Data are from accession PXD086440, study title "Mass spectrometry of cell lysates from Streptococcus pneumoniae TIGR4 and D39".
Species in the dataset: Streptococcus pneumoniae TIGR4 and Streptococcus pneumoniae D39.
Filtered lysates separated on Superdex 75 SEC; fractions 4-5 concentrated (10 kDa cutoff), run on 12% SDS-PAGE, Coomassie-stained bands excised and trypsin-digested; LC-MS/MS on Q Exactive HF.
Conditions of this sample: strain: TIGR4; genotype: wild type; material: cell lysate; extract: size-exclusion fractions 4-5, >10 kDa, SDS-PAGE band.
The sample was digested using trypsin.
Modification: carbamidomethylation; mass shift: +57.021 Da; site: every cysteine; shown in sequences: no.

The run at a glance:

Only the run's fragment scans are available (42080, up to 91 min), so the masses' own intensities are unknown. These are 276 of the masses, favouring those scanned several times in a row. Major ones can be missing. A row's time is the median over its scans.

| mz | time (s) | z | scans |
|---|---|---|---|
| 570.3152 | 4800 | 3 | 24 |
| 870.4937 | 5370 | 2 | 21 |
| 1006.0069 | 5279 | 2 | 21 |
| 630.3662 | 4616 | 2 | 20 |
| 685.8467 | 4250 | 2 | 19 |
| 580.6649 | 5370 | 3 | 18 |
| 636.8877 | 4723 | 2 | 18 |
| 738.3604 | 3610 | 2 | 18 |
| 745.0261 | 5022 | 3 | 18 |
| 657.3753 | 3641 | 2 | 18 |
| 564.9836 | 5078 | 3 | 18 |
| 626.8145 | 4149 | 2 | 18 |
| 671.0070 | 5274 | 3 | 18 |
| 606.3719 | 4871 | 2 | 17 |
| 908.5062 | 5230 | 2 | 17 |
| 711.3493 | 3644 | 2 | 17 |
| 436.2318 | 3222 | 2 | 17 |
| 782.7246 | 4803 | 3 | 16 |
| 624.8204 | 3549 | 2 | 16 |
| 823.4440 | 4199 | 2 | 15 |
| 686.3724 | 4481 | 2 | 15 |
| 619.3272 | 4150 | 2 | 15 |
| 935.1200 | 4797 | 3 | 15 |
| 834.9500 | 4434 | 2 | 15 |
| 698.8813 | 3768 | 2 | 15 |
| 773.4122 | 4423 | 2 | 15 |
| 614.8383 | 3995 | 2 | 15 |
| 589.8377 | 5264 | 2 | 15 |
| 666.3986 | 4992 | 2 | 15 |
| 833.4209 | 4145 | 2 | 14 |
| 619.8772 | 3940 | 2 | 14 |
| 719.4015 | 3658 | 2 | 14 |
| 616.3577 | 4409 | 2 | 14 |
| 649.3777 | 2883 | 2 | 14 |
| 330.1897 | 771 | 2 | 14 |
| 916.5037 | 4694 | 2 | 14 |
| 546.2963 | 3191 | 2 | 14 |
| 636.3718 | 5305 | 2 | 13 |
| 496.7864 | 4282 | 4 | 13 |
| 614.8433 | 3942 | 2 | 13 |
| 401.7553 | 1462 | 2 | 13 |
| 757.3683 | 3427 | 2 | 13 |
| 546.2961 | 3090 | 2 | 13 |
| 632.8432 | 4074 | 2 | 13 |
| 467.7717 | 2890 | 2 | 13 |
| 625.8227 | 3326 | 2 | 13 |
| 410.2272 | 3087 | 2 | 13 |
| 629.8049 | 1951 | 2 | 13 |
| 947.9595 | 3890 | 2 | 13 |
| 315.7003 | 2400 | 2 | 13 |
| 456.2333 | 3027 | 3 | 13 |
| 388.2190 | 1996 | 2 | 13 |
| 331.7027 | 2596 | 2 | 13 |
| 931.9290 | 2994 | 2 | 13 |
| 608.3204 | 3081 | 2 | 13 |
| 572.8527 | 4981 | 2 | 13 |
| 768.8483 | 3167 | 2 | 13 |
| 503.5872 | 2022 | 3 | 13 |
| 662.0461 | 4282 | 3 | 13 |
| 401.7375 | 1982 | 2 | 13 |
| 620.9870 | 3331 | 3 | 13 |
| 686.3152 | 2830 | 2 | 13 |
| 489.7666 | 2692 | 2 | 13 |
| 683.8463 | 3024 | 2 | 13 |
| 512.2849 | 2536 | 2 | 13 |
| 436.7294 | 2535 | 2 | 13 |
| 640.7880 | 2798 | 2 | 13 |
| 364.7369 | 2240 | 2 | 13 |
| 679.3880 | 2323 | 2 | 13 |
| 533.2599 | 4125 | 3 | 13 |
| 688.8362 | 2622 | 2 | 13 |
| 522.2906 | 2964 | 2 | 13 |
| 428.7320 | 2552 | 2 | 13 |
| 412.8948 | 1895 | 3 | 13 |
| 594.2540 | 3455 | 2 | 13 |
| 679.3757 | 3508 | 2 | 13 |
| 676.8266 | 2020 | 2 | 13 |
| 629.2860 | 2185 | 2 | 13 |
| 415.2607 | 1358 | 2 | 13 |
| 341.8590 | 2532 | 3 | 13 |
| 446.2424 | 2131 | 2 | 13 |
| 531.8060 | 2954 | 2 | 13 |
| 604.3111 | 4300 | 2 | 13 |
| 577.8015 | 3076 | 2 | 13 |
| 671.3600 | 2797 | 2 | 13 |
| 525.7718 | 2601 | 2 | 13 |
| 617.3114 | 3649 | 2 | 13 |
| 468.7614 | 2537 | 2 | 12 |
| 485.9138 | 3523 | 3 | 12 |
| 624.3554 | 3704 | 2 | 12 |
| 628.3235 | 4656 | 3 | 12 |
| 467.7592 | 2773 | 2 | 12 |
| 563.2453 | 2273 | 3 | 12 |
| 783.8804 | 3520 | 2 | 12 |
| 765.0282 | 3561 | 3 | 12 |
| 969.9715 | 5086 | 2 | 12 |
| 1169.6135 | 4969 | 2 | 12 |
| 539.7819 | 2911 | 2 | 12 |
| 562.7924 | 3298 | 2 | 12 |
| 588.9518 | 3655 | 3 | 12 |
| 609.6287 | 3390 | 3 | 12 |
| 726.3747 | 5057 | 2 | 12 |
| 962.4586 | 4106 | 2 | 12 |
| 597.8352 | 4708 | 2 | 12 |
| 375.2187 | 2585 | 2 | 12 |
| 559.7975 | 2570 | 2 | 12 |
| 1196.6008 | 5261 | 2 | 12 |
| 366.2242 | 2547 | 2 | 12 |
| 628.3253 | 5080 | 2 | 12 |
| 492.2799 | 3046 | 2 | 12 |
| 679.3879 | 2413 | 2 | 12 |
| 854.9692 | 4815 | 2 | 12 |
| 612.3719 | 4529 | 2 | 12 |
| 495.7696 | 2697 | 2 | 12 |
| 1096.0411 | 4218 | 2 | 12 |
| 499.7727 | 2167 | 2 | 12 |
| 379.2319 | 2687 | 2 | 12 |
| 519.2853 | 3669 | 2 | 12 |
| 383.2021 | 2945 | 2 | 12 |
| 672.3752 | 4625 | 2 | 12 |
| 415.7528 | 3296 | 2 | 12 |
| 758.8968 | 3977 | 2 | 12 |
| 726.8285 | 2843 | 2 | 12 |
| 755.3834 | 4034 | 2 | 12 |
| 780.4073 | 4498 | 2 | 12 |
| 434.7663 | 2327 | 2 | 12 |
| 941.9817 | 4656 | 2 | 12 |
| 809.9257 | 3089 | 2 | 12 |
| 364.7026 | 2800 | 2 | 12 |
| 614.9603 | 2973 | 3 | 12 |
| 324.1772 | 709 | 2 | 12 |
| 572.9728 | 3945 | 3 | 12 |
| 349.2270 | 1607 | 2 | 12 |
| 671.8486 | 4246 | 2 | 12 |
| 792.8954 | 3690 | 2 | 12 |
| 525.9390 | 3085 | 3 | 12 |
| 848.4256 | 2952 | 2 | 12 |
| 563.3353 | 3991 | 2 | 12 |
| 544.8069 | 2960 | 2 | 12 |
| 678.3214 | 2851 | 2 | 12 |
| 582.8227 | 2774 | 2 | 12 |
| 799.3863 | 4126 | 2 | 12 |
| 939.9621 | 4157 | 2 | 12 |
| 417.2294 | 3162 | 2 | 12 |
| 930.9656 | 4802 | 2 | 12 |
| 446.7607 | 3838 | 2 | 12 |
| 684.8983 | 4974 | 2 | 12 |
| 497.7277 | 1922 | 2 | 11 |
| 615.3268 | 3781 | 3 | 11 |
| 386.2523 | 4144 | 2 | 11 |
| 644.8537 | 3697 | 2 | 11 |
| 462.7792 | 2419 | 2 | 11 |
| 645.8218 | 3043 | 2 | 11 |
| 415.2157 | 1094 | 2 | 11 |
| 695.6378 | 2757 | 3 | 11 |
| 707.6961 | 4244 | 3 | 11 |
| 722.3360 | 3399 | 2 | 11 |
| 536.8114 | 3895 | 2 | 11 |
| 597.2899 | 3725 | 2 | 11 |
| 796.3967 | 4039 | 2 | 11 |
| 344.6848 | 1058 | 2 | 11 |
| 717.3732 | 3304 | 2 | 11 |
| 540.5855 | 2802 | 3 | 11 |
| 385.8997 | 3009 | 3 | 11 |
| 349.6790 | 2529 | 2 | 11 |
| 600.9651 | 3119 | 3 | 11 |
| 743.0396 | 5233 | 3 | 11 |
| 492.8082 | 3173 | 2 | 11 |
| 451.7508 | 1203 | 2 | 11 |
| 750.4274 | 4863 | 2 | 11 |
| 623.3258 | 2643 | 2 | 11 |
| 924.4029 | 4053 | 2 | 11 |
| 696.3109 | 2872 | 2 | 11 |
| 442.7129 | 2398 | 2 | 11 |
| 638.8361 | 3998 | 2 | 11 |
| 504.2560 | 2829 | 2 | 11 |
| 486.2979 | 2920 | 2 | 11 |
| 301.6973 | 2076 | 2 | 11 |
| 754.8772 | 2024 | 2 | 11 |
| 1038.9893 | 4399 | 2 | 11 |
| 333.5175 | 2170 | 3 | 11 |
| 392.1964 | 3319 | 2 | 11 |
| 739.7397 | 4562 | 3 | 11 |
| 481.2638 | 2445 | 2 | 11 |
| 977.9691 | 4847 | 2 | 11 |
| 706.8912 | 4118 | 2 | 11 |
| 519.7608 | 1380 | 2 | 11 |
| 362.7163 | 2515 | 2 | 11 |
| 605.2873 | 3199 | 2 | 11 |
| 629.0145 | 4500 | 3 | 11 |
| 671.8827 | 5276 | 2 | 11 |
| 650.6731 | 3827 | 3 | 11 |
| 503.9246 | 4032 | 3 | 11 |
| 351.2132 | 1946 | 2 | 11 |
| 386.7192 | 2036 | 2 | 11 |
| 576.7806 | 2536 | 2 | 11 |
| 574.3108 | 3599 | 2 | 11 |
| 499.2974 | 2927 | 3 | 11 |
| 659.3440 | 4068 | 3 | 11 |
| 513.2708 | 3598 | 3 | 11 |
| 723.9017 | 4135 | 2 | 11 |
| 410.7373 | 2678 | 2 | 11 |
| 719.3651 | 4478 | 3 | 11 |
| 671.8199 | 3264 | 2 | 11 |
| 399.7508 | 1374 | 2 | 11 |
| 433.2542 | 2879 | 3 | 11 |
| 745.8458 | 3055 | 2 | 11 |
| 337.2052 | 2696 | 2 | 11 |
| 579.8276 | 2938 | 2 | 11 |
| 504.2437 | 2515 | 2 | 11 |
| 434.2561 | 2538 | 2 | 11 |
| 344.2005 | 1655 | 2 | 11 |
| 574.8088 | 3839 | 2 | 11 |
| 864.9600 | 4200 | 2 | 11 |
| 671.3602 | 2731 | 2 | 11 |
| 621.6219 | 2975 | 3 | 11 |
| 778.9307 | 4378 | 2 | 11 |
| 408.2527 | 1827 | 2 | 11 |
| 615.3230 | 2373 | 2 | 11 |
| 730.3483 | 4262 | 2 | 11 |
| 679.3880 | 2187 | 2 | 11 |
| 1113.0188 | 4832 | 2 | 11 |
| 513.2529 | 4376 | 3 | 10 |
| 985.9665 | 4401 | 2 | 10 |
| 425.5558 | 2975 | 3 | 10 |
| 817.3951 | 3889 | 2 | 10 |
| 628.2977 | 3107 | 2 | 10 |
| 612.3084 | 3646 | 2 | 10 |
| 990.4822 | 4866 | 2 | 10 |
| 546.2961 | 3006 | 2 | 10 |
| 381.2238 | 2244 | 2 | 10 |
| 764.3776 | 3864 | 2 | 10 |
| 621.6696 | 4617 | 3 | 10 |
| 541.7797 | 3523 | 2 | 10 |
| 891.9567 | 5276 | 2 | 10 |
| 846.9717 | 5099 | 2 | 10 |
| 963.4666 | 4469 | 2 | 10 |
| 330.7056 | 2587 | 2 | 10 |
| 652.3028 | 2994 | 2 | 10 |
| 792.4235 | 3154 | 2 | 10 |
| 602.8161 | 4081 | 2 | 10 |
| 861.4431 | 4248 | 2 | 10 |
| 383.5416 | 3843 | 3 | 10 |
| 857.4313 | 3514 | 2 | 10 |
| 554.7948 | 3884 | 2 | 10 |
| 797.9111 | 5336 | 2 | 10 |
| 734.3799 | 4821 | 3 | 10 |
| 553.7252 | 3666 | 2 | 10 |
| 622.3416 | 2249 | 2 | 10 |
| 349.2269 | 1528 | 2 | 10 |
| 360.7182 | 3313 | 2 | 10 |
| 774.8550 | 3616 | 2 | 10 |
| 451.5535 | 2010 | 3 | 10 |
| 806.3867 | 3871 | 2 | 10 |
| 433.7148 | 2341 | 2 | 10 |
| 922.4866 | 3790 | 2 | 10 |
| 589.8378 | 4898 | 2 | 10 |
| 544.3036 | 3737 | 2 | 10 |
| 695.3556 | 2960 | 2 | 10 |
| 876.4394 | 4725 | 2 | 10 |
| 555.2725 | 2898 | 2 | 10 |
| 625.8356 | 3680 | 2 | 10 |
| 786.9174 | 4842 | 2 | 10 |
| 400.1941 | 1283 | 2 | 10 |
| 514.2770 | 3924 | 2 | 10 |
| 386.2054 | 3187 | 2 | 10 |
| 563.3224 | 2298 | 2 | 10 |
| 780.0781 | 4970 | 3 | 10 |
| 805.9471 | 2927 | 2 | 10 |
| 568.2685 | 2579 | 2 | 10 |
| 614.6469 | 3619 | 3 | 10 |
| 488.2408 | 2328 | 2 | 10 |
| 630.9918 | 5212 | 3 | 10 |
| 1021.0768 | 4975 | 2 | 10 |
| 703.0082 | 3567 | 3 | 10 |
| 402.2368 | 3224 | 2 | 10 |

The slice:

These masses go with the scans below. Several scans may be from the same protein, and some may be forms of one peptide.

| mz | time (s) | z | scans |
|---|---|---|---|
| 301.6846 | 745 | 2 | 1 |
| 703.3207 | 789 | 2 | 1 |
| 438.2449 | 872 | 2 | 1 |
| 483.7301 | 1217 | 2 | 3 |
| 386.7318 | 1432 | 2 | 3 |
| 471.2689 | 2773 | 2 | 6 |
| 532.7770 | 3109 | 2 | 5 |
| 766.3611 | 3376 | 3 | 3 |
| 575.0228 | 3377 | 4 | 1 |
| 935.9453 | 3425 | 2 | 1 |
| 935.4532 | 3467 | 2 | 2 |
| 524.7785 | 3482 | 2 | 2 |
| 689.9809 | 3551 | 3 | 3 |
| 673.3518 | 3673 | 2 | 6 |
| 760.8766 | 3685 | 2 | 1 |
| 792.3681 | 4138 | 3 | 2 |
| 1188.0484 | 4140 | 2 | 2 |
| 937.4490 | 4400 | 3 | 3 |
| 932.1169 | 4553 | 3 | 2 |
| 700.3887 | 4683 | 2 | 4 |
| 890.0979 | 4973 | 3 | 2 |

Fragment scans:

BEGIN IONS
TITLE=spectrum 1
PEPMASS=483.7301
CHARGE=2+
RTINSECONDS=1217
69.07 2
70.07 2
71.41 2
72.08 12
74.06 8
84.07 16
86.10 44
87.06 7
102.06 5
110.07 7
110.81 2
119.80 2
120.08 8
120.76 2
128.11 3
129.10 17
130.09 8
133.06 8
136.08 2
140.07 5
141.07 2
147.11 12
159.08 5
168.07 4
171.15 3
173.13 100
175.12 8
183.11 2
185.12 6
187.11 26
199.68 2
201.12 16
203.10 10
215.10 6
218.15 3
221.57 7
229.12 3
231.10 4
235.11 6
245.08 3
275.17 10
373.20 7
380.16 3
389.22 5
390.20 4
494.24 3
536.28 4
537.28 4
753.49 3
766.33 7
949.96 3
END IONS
Peptide: SLDDFNGAK
Confidence in the match: near certain, 99%
Assigned peaks: 86.10 imm. L/I, 87.06 imm. N, 120.08 imm. F, 129.10 y1-H2O, 130.09 y1-NH3, 147.11 y1, 173.13 a2, 183.11 b2-H2O, 201.12 b2, 218.15 y2, 229.12 int(LD), 275.17 y3, 389.22 y4, 536.28 y5, 766.33 y7

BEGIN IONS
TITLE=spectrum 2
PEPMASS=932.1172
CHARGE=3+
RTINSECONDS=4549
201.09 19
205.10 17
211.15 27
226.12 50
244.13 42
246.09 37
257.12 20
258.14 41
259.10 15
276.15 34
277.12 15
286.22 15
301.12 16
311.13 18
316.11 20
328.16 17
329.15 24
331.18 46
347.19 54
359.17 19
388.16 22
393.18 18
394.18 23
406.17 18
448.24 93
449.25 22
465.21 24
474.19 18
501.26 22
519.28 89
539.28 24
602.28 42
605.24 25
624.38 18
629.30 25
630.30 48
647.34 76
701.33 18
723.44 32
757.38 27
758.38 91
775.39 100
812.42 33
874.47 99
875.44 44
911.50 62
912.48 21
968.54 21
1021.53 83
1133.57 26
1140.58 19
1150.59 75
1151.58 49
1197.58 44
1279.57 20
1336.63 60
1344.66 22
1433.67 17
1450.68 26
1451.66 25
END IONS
Peptide: GMGIDKPIVGGDGFNGEEFVQQATAEK
Confidence in the match: near certain, 99%
Assigned peaks: 201.09 int(AE), 205.10 int(GF), 211.15 int(PI), 244.13 int(DK), 246.09 b3, 257.12 int(QQ), 258.14 y2-H2O, 276.15 y2, 277.12 int(EF), 301.12 int(NGE), 316.11 int(GEE), 328.16 int(QQA), 331.18 a4, 347.19 y3, 359.17 b4, 448.24 y4, 474.19 b5, 519.28 y5, 539.28 int(PIVGGD), 602.28 b6, 630.30 y6-NH3, 647.34 y6, 757.38 y7-H2O, 758.38 b16(2+), 775.39 y7, 812.42 b8, 874.47 y8, 911.50 b9, 968.54 b10, 1021.53 y9, 1133.57 y10-NH3, 1140.58 b12, 1150.59 y10, 1197.58 b13, 1336.63 y12, 1344.66 b14, 1433.67 y13-NH3, 1450.68 y13

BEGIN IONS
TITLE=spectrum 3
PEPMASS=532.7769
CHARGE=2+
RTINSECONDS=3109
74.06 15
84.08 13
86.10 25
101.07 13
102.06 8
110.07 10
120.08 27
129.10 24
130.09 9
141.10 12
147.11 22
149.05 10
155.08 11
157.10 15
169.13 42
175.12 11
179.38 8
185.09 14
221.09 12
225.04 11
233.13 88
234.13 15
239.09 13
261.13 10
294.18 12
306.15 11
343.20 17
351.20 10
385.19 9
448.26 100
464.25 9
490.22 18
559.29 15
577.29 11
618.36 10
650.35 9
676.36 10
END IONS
Peptide: M(ox)IQVEPGFK
Confidence in the match: near certain, 99%
Assigned peaks: 84.08 imm. K-NH3, 86.10 imm. L/I, 101.07 imm. Q, 102.06 imm. E, 120.08 imm. F, 129.10 y1-H2O, 130.09 y1-NH3, 147.11 y1, 155.08 int(PG), 233.13 a2, 261.13 b2, 294.18 y2, 351.20 y3, 448.26 y4, 559.29 y5-H2O, 650.35 b6-CH4SO, 676.36 y6

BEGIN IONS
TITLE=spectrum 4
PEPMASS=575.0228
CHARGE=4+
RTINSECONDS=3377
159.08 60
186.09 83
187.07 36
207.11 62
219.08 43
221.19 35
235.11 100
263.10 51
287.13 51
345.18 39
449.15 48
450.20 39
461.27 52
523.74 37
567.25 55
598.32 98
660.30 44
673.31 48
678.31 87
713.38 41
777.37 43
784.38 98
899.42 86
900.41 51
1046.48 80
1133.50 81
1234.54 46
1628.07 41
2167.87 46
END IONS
Peptide: TKDFEGVTGQTSFDADHNTVK
Confidence in the match: very likely, 90%
Assigned peaks: 159.08 int(TG), 186.09 int(GQ), 187.07 int(EG), 235.11 int(SF), 287.13 int(TGQ), 345.18 b3, 461.27 y4, 523.74 y9(2+), 567.25 y10(2+), 598.32 y5, 660.30 b6-H2O, 673.31 y12-NH3(2+), 678.31 b6, 777.37 b7, 784.38 y7, 899.42 y8, 1046.48 y9, 1133.50 y10, 1234.54 b12-NH3

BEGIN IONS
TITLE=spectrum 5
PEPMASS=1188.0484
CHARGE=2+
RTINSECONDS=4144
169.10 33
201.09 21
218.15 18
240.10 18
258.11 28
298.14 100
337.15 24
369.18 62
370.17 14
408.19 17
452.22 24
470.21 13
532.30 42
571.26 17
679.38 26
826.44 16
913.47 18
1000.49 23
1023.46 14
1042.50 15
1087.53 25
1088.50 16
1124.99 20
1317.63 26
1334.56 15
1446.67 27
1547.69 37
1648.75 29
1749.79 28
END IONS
Peptide: EQPAEATTTEETSSSFFSQVAK
Confidence in the match: near certain, 99%
Assigned peaks: 169.10 int(PA), 201.09 int(AE), 218.15 y2, 240.10 b2-H2O, 258.11 b2, 337.15 b3-H2O, 369.18 int(PAEA), 408.19 b4-H2O, 532.30 y5, 679.38 y6, 826.44 y7, 913.47 y8, 1000.49 y9, 1087.53 y10, 1317.63 y12, 1446.67 y13, 1547.69 y14, 1648.75 y15, 1749.79 y16

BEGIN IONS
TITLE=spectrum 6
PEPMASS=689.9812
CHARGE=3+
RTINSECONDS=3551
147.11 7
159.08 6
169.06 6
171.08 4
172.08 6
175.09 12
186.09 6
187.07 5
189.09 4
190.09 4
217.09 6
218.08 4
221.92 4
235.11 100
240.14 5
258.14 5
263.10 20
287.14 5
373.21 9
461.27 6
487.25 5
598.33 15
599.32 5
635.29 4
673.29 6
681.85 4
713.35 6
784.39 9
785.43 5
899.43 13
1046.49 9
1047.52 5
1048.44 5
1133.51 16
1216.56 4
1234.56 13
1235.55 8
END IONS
Relative to scan 4, the neutral mass is about 229.14 Da lighter. Recurring here: scan 4's y4, y5, y7, y8, y9 and y10.
Peptide: DFEGVTGQTSFDADHNTVK
Confidence in the match: near certain, 99%
Assigned peaks: 147.11 y1, 159.08 int(TG), 169.06 int(EG-H2O), 171.08 int(TS-H2O), 186.09 int(GQ), 187.07 int(EG), 189.09 int(TS), 235.11 a2, 258.14 int(GVT), 263.10 b2, 287.14 int(TGQ), 461.27 y4, 598.33 y5, 673.29 y12-NH3(2+), 713.35 y6, 784.39 y7, 899.43 y8, 1046.49 y9, 1133.51 y10, 1216.56 y11-H2O, 1234.56 y11

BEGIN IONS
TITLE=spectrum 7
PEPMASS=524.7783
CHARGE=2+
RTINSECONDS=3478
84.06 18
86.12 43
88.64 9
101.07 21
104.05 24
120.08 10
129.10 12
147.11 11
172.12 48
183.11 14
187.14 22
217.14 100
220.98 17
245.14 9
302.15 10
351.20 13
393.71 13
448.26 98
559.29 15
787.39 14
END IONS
Against scan 3, the neutral mass is about 16.00 Da lighter. Recurring here: scan 3's y1, y3 and y4. Shifted by that mass: that scan's b2 to 245.14.
Peptide: MIQVEPGFK
Confidence in the match: near certain, 99%
Assigned peaks: 101.07 imm. Q, 104.05 imm. M, 120.08 imm. F, 129.10 y1-H2O, 147.11 y1, 217.14 a2, 245.14 b2, 302.15 int(PGF), 351.20 y3, 393.71 y7-H2O(2+), 448.26 y4, 559.29 y5-H2O, 787.39 y7-NH3

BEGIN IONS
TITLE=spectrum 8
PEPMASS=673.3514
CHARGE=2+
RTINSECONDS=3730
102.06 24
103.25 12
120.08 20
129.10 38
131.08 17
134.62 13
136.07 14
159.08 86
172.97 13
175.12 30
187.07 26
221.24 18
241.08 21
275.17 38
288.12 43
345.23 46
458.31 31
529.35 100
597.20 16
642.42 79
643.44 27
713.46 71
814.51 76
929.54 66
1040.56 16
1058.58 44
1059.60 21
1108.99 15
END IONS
Peptide: TGEEDTAIAIGLR
Confidence in the match: near certain, 99%
Assigned peaks: 102.06 imm. E, 131.08 a2, 159.08 b2, 175.12 y1, 288.12 b3, 345.23 y3, 458.31 y4, 529.35 y5, 642.42 y6, 713.46 y7, 814.51 y8, 929.54 y9, 1040.56 y10-H2O, 1058.58 y10

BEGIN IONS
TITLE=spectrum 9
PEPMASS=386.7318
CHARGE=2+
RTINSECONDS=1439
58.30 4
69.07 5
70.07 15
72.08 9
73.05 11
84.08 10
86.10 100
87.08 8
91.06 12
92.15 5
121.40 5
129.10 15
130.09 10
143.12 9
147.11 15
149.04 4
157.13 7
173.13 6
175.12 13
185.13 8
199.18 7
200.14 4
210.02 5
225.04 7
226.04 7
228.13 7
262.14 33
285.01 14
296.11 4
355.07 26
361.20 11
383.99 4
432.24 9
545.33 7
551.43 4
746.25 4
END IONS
Peptide: GGILAVDK
Confidence in the match: near certain, 99%
Assigned peaks: 72.08 imm. V, 84.08 imm. K-NH3, 86.10 imm. L/I, 129.10 y1-H2O, 130.09 y1-NH3, 147.11 y1, 228.13 b3, 262.14 y2, 361.20 y3, 432.24 y4, 545.33 y5

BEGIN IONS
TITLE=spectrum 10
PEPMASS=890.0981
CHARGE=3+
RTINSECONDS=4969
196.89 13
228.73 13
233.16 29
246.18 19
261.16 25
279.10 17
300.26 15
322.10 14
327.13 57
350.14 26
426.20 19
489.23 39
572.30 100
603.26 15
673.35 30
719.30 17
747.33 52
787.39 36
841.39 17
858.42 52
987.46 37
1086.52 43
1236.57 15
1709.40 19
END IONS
Peptide: IFEGDANPLYDAYIVEANTPNDVK
Confidence in the match: very likely, 90%
Assigned peaks: 233.16 a2, 246.18 y2, 261.16 b2, 327.13 int(PND), 350.14 int(YDA), 426.20 int(PNDV), 489.23 int(PLYD), 572.30 y5, 673.35 y6, 747.33 b7, 787.39 y7, 841.39 y8-NH3, 858.42 y8, 987.46 y9, 1086.52 y10

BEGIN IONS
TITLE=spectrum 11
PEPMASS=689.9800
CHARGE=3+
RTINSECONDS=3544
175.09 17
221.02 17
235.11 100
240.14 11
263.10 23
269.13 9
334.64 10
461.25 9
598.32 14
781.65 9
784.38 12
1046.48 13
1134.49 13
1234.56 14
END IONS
The same precursor as scan 6 and at about the same time. Shared peaks include scan 6's b2, y7, y9 and y11.
Peptide: DFEGVTGQTSFDADHNTVK
Confidence in the match: toss-up, 60%
Assigned peaks: 235.11 a2, 263.10 b2, 784.38 y7, 1046.48 y9, 1234.56 y11

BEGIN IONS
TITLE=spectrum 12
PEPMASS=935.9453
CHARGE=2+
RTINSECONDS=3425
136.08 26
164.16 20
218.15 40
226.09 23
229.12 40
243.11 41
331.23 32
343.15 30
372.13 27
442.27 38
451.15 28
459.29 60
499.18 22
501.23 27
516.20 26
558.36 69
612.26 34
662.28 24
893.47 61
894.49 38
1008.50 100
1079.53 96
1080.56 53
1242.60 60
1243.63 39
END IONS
Peptide: IDGTNQYAN(deam)GYDVQIAK
Confidence in the match: near certain, 99%
Assigned peaks: 136.08 imm. Y, 218.15 y2, 229.12 b2, 243.11 int(NQ), 331.23 y3, 451.15 int(N(deam)GYD), 459.29 y4, 501.23 b5, 558.36 y5, 612.26 b6-NH3, 893.47 y8, 1008.50 y9, 1079.53 y10, 1242.60 y11

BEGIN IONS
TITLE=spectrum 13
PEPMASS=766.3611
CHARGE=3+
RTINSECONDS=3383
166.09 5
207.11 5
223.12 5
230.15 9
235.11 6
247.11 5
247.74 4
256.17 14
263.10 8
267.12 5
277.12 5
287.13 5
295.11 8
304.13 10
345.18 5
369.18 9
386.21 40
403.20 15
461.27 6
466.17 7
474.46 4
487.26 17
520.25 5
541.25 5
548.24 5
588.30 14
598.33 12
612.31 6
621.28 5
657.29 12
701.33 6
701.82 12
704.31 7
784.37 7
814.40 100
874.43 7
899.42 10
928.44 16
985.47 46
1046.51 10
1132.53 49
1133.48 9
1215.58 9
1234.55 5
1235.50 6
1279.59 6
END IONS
Same neutral mass as scan 4, in a different charge state and at about the same time. Recurring here: scan 4's b3, y4, y5, y8 and y9.
Peptide: TKDFEGVTGQTSFDADHNTVK
Confidence in the match: very likely, 90%
Assigned peaks: 230.15 b2, 345.18 b3, 461.27 y4, 598.33 y5, 621.28 b5, 701.33 y13-H2O(2+), 701.82 y13-NH3(2+), 899.42 y8, 1046.51 y9, 1234.55 y11

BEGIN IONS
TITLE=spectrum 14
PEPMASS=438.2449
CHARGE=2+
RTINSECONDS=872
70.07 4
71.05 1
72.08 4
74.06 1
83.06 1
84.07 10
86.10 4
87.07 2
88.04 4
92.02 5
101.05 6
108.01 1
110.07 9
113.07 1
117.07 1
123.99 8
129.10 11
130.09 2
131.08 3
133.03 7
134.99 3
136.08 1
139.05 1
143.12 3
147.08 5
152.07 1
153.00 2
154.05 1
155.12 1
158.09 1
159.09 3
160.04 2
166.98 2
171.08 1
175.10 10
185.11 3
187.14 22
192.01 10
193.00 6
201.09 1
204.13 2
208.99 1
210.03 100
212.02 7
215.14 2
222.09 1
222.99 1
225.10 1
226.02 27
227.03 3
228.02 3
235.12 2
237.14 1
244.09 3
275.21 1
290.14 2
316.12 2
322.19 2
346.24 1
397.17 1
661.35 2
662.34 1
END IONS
Peptide: TIAEDAKK
Confidence in the match: very likely, 90%
Assigned peaks: 74.06 a1, 86.10 imm. L/I, 129.10 y1-H2O, 130.09 y1-NH3, 187.14 a2, 215.14 b2, 275.21 y2, 346.24 y3, 661.35 y6

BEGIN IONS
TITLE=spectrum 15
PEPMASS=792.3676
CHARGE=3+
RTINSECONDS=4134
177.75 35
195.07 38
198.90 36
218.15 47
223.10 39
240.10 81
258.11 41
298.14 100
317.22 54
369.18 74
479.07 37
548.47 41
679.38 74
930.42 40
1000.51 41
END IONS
The same neutral mass as scan 5, at another charge and at about the same time. Recurring here: that scan's b2, y2, y6 and y9.
Peptide: EQPAEATTTEETSSSFFSQVAK
Confidence in the match: toss-up, 60%
Assigned peaks: 218.15 y2, 240.10 b2-H2O, 258.11 b2, 298.14 int(PAE), 317.22 y3, 679.38 y6, 1000.51 y9

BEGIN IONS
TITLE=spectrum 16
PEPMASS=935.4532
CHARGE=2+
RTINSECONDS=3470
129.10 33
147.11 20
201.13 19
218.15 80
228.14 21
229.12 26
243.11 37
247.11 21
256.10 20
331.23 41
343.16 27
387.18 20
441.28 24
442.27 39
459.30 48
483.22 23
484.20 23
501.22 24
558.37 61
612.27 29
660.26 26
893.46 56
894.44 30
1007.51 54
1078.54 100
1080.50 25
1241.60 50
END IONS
Compared with scan 12, the neutral mass is about 0.98 Da lighter. Recurring here: scan 12's b2, y2, y3, y4, y5 and y8. Shifted by that mass: scan 12's y9 to 1007.51, y10 to 1078.54, y11 to 1241.60.
Peptide: IDGTNQYANGYDVQIAK
Confidence in the match: near certain, 99%
Assigned peaks: 129.10 y1-H2O, 147.11 y1, 201.13 a2, 218.15 y2, 229.12 b2, 243.11 int(NQ), 331.23 y3, 343.16 int(DVQ), 387.18 b4, 442.27 y4-NH3, 459.30 y4, 483.22 b5-H2O, 484.20 b5-NH3, 558.37 y5, 612.27 b6-NH3, 893.46 y8, 1007.51 y9, 1078.54 y10, 1241.60 y11

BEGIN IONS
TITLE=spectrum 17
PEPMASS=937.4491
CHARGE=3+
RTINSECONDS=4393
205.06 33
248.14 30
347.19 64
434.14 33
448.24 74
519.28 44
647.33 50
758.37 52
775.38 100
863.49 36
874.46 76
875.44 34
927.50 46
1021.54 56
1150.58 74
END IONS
Compared with scan 2, the neutral mass is about 16.00 Da heavier. Shared peaks include scan 2's y4, y5, y6, y7, y8, y9 and y10. Shifted by that mass: that scan's b9 to 927.50.
Peptide: GM(ox)GIDKPIVGGDGFNGEEFVQQATAEK
Confidence in the match: very likely, 90%
Assigned peaks: 205.06 b2, 448.24 y4, 519.28 y5, 647.33 y6, 758.37 y7-NH3, 775.38 y7, 874.46 y8, 927.50 b9, 1021.54 y9, 1150.58 y10

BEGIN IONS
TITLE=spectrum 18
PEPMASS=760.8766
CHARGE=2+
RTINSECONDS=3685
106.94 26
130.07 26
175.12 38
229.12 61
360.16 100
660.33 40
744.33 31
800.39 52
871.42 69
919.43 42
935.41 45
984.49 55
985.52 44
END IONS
Peptide: IDMIIAGM(ox)SPTAER
Confidence in the match: very likely, 90%
Assigned peaks: 175.12 y1, 229.12 b2, 360.16 b3, 660.33 y6, 800.39 y8-CH4SO, 871.42 y9-CH4SO, 935.41 y9

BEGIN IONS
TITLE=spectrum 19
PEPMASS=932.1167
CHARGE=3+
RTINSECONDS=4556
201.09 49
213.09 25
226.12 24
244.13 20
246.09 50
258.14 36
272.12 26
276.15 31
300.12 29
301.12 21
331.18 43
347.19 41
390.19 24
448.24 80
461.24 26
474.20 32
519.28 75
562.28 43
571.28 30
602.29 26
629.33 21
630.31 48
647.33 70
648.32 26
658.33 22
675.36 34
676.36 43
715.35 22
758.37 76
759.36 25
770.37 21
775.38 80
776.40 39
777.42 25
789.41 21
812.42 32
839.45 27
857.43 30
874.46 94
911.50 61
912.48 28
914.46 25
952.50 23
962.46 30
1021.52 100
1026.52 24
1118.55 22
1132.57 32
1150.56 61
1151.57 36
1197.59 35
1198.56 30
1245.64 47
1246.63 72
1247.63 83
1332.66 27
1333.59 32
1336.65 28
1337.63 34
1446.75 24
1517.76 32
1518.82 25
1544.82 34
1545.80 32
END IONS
The same precursor as scan 2 and at about the same time. The peaks in common include that scan's y3, y4, y5, y6, y7, y8, y9 and y12.
Peptide: GMGIDKPIVGGDGFNGEEFVQQATAEK
Confidence in the match: near certain, 99%
Assigned peaks: 201.09 int(AE), 246.09 b3, 258.14 y2-H2O, 276.15 y2, 347.19 y3, 448.24 y4, 474.20 b5, 519.28 y5, 562.28 b12-NH3(2+), 602.29 b6, 629.33 y6-H2O, 630.31 y6-NH3, 647.33 y6, 758.37 b16(2+), 775.38 y7, 812.42 b8, 857.43 y8-NH3, 874.46 y8, 911.50 b9, 1021.52 y9, 1132.57 y10-H2O, 1150.56 y10, 1197.59 b13, 1336.65 y12

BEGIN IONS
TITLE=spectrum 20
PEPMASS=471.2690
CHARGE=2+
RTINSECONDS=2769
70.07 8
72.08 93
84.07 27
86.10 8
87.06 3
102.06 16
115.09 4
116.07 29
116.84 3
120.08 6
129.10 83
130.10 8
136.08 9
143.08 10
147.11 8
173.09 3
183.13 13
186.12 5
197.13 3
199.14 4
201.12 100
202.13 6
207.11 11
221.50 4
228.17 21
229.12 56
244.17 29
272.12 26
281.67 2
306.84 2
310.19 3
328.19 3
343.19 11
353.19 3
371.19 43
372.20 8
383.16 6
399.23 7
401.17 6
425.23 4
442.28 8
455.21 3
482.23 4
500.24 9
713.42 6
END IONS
Peptide: VEAAEVVKP
Confidence in the match: near certain, 98%
Assigned peaks: 70.07 imm. P, 72.08 imm. V, 102.06 imm. E, 116.07 y1, 229.12 b2, 244.17 y2, 272.12 int(EAA), 328.19 int(EVV), 353.19 b4-H2O, 371.19 b4, 399.23 int(AEVV), 401.17 int(EAAE), 482.23 b5-H2O, 500.24 b5, 713.42 y7

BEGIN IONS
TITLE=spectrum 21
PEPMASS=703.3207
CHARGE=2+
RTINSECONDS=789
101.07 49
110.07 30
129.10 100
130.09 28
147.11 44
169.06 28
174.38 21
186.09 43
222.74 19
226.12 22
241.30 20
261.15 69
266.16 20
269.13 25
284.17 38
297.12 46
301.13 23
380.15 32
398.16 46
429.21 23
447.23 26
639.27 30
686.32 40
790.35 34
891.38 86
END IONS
Peptide: EGQTVTNNDYHK
Confidence in the match: very likely, 90%
Assigned peaks: 101.07 imm. Q, 110.07 imm. H, 130.09 y1-NH3, 147.11 y1, 169.06 b2-H2O, 186.09 int(GQ), 266.16 y2-H2O, 284.17 y2, 297.12 b3-H2O, 398.16 b4-H2O, 429.21 int(VTNN), 447.23 y3, 790.35 y6, 891.38 y7

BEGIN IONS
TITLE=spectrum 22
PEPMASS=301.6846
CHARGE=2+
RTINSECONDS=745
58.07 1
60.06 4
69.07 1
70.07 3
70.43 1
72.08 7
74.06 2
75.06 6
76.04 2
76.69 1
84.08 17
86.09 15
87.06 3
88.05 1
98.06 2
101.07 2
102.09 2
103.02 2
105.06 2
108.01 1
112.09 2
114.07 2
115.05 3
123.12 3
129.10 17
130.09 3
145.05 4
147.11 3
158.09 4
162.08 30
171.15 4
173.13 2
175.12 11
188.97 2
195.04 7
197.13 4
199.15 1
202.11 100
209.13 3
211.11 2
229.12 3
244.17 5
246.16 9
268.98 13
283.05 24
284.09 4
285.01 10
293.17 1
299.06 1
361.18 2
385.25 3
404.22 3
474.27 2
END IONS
Peptide: unknown

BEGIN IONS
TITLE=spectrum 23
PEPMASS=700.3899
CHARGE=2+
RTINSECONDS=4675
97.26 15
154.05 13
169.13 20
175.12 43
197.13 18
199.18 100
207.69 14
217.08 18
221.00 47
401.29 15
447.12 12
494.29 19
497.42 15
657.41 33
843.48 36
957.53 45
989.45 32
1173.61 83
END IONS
Peptide: ILSENWQQLLR
Confidence in the match: near certain, 99%
Assigned peaks: 175.12 y1, 199.18 a2, 217.08 int(SE), 401.29 y3, 657.41 y5, 843.48 y6, 957.53 y7, 1173.61 y9

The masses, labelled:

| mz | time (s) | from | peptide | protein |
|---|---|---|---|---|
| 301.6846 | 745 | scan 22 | unassigned | - |
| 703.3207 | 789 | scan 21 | EGQTVTNNDYHK | ftsX |
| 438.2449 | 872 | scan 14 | TIAEDAKK | ftsX |
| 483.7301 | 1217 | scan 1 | SLDDFNGAK | Amino acid ABC transporter, amino acid-binding protein/permease protein (A0A0H2ZNS9) |
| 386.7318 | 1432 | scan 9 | GGILAVDK | Amino acid ABC transporter, amino acid-binding protein/permease protein (A0A0H2ZNS9) |
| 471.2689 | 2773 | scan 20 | VEAAEVVKP | livJ |
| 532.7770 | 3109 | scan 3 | M(ox)IQVEPGFK | Amino acid ABC transporter, amino acid-binding protein/permease protein (A0A0H2ZNS9) |
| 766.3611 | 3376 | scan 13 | TKDFEGVTGQTSFDADHNTVK | livJ |
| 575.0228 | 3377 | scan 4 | TKDFEGVTGQTSFDADHNTVK | livJ |
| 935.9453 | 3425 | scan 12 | IDGTNQYAN(deam)GYDVQIAK | Amino acid ABC transporter, amino acid-binding protein/permease protein (A0A0H2ZNS9) |
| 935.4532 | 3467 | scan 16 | IDGTNQYANGYDVQIAK | Amino acid ABC transporter, amino acid-binding protein/permease protein (A0A0H2ZNS9) |
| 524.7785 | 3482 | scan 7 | MIQVEPGFK | Amino acid ABC transporter, amino acid-binding protein/permease protein (A0A0H2ZNS9) |
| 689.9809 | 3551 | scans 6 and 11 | DFEGVTGQTSFDADHNTVK | livJ |
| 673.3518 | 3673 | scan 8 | TGEEDTAIAIGLR | Amino acid ABC transporter, amino acid-binding protein/permease protein (A0A0H2ZNS9) |
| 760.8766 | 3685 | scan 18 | IDMIIAGM(ox)SPTAER | Amino acid ABC transporter, amino acid-binding protein/permease protein (A0A0H2ZNS9) |
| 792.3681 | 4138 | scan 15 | EQPAEATTTEETSSSFFSQVAK (uncertain) | Amino acid ABC transporter, amino acid-binding protein/permease protein (A0A0H2ZNS9), if the peptide is right |
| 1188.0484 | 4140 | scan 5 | EQPAEATTTEETSSSFFSQVAK | Amino acid ABC transporter, amino acid-binding protein/permease protein (A0A0H2ZNS9) |
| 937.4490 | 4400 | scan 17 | GM(ox)GIDKPIVGGDGFNGEEFVQQATAEK | livJ |
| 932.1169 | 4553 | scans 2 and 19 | GMGIDKPIVGGDGFNGEEFVQQATAEK | livJ |
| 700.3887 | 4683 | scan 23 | ILSENWQQLLR | Amino acid ABC transporter, amino acid-binding protein/permease protein (A0A0H2ZNS9) |
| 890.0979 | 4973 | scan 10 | IFEGDANPLYDAYIVEANTPNDVK | a variant or close relative of ftsX |

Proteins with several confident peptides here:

- Scans 1, 3, 5, 7, 8, 9, 12, 16, 18 and 23: 8 peptides of Amino acid ABC transporter, amino acid-binding protein/permease protein (SPD_0412, A0A0H2ZNS9). These scans cover residues 53-69, 98-111, 141-149, 211-232, 263-295 and 398-405 of its 521 residues. Scan 15 may belong here too.
- Scans 2, 4, 6, 13, 17, 19 and 20: 4 peptides of Branched-chain amino acid ABC transporter, amino acid-binding protein (livJ, A0A0H2ZLW7). These scans cover residues 251-277, 346-366 and 378-386 of its 386 residues. Scan 11 may belong here too.
- Scans 10, 14 and 21: 3 peptides of Cell division protein FtsX (ftsX, Q04LE4) or of its close relatives.